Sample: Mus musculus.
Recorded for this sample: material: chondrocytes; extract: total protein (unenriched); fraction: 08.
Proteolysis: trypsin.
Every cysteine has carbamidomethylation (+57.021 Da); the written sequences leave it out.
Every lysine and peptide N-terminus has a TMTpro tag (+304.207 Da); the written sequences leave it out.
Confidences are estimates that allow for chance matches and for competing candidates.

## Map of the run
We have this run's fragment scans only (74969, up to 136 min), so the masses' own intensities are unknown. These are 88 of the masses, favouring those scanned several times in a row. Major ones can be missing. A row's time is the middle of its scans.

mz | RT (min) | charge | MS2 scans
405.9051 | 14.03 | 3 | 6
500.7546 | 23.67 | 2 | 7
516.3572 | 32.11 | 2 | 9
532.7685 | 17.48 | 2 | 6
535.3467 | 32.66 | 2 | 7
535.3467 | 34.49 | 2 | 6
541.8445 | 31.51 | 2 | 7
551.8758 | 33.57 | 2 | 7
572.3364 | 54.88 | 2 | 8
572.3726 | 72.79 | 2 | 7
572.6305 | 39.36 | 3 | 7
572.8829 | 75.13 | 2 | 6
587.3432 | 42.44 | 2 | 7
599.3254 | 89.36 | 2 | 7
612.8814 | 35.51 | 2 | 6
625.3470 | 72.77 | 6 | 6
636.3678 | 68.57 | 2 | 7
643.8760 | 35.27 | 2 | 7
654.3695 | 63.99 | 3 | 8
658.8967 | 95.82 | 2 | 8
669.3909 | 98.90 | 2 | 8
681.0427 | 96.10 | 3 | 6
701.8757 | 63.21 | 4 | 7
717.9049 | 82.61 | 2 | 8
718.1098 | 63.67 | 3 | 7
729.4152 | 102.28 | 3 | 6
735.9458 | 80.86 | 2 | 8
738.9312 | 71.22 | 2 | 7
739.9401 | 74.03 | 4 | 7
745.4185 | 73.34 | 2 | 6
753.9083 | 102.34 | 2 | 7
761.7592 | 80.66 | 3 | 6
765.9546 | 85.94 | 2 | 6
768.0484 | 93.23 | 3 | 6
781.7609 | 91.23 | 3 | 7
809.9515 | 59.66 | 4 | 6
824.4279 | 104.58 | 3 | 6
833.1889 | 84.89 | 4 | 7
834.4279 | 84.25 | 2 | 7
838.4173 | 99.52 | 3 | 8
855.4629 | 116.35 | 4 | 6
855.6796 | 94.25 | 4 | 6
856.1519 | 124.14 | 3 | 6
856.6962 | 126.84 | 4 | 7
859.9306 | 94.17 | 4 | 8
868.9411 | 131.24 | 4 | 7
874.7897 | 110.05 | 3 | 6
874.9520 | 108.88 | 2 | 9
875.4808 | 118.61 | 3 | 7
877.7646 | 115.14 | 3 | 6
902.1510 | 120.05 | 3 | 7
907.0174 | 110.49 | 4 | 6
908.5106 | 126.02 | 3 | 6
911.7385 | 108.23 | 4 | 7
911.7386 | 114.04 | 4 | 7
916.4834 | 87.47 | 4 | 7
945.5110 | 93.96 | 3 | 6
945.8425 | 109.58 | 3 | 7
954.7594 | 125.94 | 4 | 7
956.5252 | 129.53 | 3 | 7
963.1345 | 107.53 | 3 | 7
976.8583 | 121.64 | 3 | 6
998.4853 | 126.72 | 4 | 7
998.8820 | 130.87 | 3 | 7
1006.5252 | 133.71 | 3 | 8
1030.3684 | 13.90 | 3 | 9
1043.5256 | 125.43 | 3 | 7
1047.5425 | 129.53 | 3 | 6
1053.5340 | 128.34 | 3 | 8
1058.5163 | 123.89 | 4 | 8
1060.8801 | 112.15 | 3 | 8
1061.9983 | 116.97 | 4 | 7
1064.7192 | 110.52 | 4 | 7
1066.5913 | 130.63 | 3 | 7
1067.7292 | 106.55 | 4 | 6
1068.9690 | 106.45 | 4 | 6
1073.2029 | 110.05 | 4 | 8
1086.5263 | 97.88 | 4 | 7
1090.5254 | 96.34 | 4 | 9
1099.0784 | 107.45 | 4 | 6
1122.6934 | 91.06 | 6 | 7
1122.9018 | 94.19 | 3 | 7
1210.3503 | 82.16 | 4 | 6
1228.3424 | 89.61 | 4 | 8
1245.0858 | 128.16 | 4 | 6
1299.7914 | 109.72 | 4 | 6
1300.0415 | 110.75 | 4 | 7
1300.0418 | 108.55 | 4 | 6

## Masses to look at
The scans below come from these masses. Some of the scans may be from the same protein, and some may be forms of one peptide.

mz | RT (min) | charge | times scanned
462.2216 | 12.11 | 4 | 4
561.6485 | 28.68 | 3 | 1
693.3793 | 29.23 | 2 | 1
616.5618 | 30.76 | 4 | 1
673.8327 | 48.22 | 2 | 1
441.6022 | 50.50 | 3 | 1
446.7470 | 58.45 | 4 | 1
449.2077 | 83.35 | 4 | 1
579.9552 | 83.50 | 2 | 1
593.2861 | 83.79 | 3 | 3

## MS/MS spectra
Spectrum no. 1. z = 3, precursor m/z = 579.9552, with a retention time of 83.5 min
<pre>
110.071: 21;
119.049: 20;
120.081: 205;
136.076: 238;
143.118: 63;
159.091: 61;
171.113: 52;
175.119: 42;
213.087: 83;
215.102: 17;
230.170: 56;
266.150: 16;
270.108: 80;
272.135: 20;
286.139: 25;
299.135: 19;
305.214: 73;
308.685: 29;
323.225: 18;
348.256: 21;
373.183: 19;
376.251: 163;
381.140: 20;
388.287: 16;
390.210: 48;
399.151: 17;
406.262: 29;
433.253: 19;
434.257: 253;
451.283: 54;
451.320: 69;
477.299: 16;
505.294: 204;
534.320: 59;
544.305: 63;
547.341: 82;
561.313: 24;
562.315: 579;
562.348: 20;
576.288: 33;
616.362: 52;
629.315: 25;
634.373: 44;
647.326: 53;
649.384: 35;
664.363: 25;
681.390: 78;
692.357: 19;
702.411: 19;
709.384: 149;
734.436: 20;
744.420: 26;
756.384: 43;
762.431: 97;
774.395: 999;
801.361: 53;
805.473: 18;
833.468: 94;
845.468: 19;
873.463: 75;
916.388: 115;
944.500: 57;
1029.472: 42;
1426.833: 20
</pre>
Best candidate: EQFLDGD[-18.0106]AWTNR, probability 80%; EQFLD[-18.0106]GDAWTNR, probability 10%
Peak labels (best match): 175.12 = y1; 390.21 = y3; 576.29 = y4; 647.33 = y5; 801.36 = y7; 916.39 = y8; 1029.47 = y9; 434.26 = b1; 562.32 = b2; 709.38 = b3; 272.14 = y2-NH3; 373.18 = y3-NH3; 629.32 = y5-H2O; 544.31 = b2-H2O; 692.36 = b3-NH3; 406.26 = a1; 534.32 = a2; 681.39 = a3; 286.14 = internal-LDG; 120.08 = Imm-F; 159.09 = Imm-W; 305.21 = intact tag

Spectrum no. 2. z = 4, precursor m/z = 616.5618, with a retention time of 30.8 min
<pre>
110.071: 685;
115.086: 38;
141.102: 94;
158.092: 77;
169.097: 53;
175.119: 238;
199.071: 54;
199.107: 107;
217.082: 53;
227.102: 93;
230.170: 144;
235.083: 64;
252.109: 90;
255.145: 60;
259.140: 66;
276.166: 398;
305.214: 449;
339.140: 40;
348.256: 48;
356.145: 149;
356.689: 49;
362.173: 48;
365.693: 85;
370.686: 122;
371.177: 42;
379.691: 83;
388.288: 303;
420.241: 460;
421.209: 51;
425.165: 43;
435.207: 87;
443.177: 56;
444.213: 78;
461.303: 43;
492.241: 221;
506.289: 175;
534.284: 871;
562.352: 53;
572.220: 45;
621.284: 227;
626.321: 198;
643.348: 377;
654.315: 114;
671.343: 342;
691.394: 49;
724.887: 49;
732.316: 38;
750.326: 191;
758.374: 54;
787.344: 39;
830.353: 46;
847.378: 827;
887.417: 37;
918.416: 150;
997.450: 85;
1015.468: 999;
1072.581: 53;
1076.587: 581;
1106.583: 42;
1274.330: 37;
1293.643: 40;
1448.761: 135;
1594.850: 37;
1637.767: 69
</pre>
Best candidate: DNHSEEKPAPEESETR, probability 99%
Peak labels: 175.12 = y1; 276.17 = y2; 492.24 = y4; 621.28 = y5; 750.33 = y6; 847.38 = y7; 918.42 = y8; 1015.47 = y9; 420.24 = b1; 534.28 = b2; 671.34 = b3; 758.37 = b4; 379.69 = b4++; 887.42 = b5; 444.21 = b5++; 1448.76 = b7; 724.89 = b7++; 158.09 = y1-NH3; 259.14 = y2-NH3; 732.32 = y6-H2O; 830.35 = y7-NH3; 997.45 = y9-H2O; 654.32 = b3-NH3; 370.69 = b4-H2O++; 371.18 = b4-NH3++; 435.21 = b5-H2O++; 506.29 = a2; 643.35 = a3; 141.10 = internal-PA-CO; 169.10 = internal-PA; 199.07 = internal-SE-H2O; 199.11 = internal-PE-CO; 217.08 = internal-SE; 227.10 = internal-PE; 252.11 = internal-NH; 339.14 = internal-NHS; 356.15 = internal-PEE; 443.18 = internal-PEES; 562.35 = internal-EK; 572.22 = internal-PEESE; 691.39 = internal-EEK; 110.07 = Imm-H; 305.21 = intact tag

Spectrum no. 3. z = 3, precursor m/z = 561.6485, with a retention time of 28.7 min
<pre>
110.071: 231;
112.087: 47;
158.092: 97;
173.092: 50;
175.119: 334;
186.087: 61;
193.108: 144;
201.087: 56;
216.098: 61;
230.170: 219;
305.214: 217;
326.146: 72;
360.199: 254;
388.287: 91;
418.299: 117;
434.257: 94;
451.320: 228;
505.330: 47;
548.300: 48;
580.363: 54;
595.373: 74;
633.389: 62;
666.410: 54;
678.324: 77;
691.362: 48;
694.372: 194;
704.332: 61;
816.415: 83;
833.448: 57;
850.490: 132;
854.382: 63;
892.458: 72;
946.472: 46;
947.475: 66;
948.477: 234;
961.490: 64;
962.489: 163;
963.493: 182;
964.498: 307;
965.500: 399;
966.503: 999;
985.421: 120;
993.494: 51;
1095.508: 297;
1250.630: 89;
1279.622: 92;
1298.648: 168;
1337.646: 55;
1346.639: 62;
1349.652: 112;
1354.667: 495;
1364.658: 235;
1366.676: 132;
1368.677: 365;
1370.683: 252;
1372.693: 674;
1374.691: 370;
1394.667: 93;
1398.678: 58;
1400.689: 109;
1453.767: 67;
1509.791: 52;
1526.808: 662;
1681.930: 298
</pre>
Best candidate: ENERPSAGSK, probability 90%
Peak labels: 451.32 = y1; 595.37 = y3; 666.41 = y4; 850.49 = y6; 434.26 = b1; 548.30 = b2; 833.45 = b4; 816.42 = b4-NH3; 112.09 = Imm-R-NH3; 305.21 = intact tag

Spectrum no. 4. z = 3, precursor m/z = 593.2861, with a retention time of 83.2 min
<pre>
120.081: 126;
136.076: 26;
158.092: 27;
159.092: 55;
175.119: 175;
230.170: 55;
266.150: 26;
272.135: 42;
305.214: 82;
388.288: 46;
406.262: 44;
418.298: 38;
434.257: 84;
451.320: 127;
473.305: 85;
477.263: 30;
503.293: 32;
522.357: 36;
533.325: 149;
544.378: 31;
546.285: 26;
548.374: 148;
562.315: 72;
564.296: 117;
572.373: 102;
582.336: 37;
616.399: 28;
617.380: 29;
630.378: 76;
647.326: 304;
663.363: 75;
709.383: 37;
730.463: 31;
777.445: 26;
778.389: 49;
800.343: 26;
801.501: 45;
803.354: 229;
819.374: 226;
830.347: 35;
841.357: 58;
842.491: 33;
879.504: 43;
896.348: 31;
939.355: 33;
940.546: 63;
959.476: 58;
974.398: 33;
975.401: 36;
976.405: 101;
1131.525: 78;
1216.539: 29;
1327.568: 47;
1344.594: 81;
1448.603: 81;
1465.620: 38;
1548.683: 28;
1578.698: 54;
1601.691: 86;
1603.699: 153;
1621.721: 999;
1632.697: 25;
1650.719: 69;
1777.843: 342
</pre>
Best candidate: EQFLDGDAWTNR plus a sodium ion in place of a proton (+21.982 Da), site not determined, probability 90%
Peak labels: 175.12 = y1; 647.33 = y5; 819.37 = y7; 1216.54 = y10; 1344.59 = y11; 434.26 = b1; 562.32 = b2; 709.38 = b3; 959.48 = b5; 1131.53 = b7; 158.09 = y1-NH3; 272.14 = y2-NH3; 939.36 = y8-NH3; 1327.57 = y11-NH3; 406.26 = a1; 1777.84 = p; 120.08 = Imm-F; 159.09 = Imm-W; 305.21 = intact tag

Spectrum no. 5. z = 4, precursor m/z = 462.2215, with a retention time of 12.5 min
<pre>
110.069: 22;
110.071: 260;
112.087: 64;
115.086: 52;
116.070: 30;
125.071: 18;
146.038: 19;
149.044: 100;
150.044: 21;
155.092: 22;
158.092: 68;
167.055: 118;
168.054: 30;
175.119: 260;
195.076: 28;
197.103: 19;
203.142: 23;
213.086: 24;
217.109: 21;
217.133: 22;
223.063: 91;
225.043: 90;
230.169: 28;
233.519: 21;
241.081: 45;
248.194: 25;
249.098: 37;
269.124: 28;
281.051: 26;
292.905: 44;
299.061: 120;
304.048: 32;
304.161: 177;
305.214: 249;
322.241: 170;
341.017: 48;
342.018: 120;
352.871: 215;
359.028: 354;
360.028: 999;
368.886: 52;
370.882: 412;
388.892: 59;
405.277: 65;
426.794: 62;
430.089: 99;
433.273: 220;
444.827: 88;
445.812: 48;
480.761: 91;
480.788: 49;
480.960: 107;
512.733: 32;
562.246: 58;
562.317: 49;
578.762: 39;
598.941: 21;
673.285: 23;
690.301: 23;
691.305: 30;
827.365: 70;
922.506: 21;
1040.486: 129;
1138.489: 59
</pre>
Best candidate: QEEDGRHQEEER, probability 99%
Peak labels: 175.12 = y1; 304.16 = y2; 217.11 = y3++; 562.25 = y4; 690.30 = y5; 827.37 = y6; 1040.49 = y8; 433.27 = b1; 562.32 = b2; 158.09 = y1-NH3; 673.29 = y5-NH3; 1138.49 = y9-NH3; 405.28 = a1; 110.07 = Imm-H; 112.09 = Imm-R-NH3; 305.21 = intact tag

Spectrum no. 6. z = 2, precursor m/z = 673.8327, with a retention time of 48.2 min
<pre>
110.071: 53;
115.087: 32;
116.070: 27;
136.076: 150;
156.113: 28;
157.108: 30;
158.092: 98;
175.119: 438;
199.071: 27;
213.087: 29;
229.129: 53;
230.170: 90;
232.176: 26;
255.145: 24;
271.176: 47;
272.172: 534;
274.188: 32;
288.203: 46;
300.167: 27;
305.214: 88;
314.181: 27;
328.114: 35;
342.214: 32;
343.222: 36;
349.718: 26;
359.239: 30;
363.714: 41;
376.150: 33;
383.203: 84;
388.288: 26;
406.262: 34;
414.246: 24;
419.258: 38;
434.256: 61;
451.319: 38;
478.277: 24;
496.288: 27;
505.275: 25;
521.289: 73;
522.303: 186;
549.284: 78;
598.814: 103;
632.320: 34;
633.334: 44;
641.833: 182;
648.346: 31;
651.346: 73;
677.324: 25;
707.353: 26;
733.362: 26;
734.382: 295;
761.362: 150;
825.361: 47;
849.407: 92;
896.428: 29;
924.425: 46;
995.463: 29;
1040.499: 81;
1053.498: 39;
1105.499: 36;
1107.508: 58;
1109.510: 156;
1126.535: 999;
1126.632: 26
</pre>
Best candidate: EDM[+15.9949]EYALR, probability 99%
Peak labels: 175.12 = y1; 288.20 = y2; 359.24 = y3; 522.30 = y4; 651.35 = y5; 434.26 = b1; 549.28 = b2; 825.36 = b4; 157.11 = y1-H2O; 158.09 = y1-NH3; 271.18 = y2-NH3; 342.21 = y3-NH3; 505.28 = y4-NH3; 633.33 = y5-H2O; 734.38 = y6-CH4SO; 849.41 = y7-CH4SO; 632.32 = b3-CH4SO; 761.36 = b4-CH4SO; 924.43 = b5-CH4SO; 995.46 = b6-CH4SO; 406.26 = a1; 521.29 = a2; 641.83 = p-CH4SO++; 136.08 = Imm-Y; 305.21 = intact tag

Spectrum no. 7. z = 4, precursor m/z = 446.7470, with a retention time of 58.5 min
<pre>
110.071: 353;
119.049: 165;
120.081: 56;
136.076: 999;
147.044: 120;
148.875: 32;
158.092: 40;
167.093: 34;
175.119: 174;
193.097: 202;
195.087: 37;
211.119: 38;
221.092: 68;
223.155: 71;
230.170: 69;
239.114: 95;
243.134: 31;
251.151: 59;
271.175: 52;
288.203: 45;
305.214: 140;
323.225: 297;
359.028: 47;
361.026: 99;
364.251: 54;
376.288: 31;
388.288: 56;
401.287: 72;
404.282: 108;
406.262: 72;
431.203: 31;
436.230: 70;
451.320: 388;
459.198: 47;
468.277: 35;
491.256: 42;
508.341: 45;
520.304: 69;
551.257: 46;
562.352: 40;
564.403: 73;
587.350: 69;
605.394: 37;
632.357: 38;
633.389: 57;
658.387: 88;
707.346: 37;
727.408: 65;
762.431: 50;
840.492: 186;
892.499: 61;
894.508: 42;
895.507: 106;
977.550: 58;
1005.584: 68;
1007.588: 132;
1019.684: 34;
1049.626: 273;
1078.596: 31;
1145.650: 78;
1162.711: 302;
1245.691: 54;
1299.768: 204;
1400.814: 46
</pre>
Best candidate: YGYTHLSAGELLR, probability 99%
Peak labels: 175.12 = y1; 288.20 = y2; 401.29 = y3; 587.35 = y5; 658.39 = y6; 468.28 = b1; 158.09 = y1-NH3; 271.18 = y2-NH3; 727.41 = y7-H2O; 840.49 = y8-H2O; 977.55 = y9-H2O; 1078.60 = y10-H2O; 459.20 = internal-GYTH; 110.07 = Imm-H; 136.08 = Imm-Y; 305.21 = intact tag

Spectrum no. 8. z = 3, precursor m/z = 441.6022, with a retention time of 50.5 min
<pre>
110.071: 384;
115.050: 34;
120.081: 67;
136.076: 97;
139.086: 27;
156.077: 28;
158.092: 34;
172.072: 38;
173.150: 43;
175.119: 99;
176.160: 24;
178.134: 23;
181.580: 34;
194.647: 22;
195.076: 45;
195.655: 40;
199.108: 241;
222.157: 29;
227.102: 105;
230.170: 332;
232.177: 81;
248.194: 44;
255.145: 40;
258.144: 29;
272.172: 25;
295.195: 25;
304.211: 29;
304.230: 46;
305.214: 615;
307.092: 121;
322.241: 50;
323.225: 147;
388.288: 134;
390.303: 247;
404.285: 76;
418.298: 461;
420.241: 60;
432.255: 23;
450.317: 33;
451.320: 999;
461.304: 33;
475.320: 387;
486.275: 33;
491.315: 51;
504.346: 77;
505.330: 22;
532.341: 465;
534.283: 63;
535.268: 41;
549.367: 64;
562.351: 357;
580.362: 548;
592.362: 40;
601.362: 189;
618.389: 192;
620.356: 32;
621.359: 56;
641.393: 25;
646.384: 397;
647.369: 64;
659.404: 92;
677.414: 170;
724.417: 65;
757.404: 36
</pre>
Best candidate: LGGNPEK, probability 99%
Peak labels: 451.32 = y1; 580.36 = y2; 677.41 = y3; 418.30 = b1; 475.32 = b2; 532.34 = b3; 646.38 = b4; 562.35 = y2-H2O; 659.40 = y3-H2O; 390.30 = a1; 504.35 = a3; 618.39 = a4; 115.05 = internal-GG; 172.07 = internal-GN; 199.11 = internal-PE-CO; 227.10 = internal-PE; 305.21 = intact tag

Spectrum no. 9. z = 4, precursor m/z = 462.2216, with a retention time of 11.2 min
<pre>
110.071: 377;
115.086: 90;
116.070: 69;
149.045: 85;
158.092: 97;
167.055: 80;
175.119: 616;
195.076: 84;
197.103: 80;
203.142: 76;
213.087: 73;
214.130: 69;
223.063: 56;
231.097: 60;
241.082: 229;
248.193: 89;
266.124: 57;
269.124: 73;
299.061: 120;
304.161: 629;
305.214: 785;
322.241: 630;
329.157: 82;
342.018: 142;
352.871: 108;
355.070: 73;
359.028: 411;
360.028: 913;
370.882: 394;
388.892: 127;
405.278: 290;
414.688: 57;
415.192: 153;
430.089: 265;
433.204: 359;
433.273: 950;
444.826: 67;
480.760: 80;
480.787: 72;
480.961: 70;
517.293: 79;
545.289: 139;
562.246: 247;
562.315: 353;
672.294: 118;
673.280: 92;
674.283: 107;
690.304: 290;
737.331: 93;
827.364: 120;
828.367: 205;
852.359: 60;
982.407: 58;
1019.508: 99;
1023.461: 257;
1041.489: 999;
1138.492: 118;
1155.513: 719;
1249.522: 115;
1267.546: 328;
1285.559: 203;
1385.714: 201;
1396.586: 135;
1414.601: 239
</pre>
Same precursor as scan 5. Recurring here: scan 5's b1, b2, y1, y2, y4, y5 and y6.
Best candidate: QEEDGRHQEEER, probability 99%
Peak labels: 175.12 = y1; 304.16 = y2; 433.20 = y3; 562.25 = y4; 690.30 = y5; 827.36 = y6; 1155.51 = y9; 433.27 = b1; 562.32 = b2; 1019.51 = b6; 158.09 = y1-NH3; 415.19 = y3-H2O; 672.29 = y5-H2O; 673.28 = y5-NH3; 1023.46 = y8-NH3; 1138.49 = y9-NH3; 545.29 = b2-NH3; 405.28 = a1; 214.13 = internal-GR; 266.12 = internal-HQ; 329.16 = internal-DGR; 110.07 = Imm-H; 305.21 = intact tag

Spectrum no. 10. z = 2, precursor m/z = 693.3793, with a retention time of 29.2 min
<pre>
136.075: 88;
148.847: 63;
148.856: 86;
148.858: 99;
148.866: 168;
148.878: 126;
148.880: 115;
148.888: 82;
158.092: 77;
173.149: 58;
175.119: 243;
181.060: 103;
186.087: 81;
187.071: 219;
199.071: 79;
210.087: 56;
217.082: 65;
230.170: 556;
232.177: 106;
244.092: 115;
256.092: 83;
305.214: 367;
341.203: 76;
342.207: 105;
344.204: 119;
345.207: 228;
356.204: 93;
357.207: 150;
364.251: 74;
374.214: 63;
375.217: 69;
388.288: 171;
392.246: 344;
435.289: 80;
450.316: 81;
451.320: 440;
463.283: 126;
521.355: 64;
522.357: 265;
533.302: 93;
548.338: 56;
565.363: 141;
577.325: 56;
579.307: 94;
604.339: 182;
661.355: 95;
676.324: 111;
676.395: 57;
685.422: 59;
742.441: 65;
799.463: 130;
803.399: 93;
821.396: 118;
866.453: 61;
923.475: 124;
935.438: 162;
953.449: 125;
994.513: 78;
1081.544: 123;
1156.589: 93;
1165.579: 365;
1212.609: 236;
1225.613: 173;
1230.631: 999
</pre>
Best candidate: SAGGDENK, probability 99%
Peak labels: 451.32 = y1; 565.36 = y2; 866.45 = y5; 923.48 = y6; 994.51 = y7; 392.25 = b1; 463.28 = b2; 577.33 = b4; 821.40 = b6; 935.44 = b7; 548.34 = y2-NH3; 676.40 = y3-H2O; 364.25 = a1; 435.29 = a2; 186.09 = internal-AGG; 305.21 = intact tag

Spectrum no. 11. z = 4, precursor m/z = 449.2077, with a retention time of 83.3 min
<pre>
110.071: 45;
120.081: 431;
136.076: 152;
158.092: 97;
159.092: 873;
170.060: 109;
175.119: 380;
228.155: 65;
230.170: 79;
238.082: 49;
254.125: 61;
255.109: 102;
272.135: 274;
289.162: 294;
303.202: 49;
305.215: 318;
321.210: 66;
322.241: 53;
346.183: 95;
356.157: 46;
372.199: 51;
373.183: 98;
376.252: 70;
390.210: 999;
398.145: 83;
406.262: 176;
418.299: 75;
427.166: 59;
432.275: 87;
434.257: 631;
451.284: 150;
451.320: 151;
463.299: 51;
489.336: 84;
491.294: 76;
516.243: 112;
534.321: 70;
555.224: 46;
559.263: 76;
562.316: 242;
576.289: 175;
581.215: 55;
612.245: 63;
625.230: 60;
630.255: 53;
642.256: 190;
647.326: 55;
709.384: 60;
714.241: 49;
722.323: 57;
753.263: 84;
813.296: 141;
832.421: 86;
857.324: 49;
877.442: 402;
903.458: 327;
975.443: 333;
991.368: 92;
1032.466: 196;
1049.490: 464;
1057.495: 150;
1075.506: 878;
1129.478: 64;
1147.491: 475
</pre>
Compared with scan 4, this peptide measures about 15.97 Da heavier. The peaks in common include scan 4's b1, b2, b3, y1 and y5. Moved by the same mass: scan 4's b5 to 975.44, b7 to 1147.49.
Best candidate: EQFLDGDAWTNR plus a calcium ion in place of two protons (+37.947 Da), site not determined, probability 90%
Peak labels: 175.12 = y1; 289.16 = y2; 390.21 = y3; 576.29 = y4; 647.33 = y5; 434.26 = b1; 562.32 = b2; 709.38 = b3; 975.44 = b5; 1032.47 = b6; 1147.49 = b7; 158.09 = y1-NH3; 272.14 = y2-NH3; 372.20 = y3-H2O; 373.18 = y3-NH3; 559.26 = y4-NH3; 1129.48 = b7-H2O; 406.26 = a1; 534.32 = a2; 120.08 = Imm-F; 159.09 = Imm-W; 305.22 = intact tag

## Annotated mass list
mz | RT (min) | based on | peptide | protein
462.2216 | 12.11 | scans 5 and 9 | QEEDGRHQEEER | Afdn
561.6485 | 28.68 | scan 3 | ENERPSAGSK | Srp68
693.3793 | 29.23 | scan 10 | SAGGDENK | Srp68
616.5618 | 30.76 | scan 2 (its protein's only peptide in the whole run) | DNHSEEKPAPEESETR | Susd5 (rests on one peptide)
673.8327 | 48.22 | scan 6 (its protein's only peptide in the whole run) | EDM[+15.9949]EYALR | Srsf9 (rests on one peptide)
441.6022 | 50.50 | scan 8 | LGGNPEK | Aco1
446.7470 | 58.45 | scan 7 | YGYTHLSAGELLR | Cmpk1
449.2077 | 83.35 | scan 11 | EQFLDGDAWTNR with a calcium ion in place of two protons (+37.947 Da); the site is not settled | Calr
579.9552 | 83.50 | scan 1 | EQFLDGD[-18.0106]AWTNR (site uncertain) | Calr
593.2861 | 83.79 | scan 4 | EQFLDGDAWTNR + a sodium ion in place of a proton (+21.982 Da) (site open) | Calr

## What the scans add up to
- Scans 3 and 10: 2 peptides of Signal recognition particle subunit SRP68 (Srp68, Q8BMA6). These scans cover residues 31-48 of its 625 residues.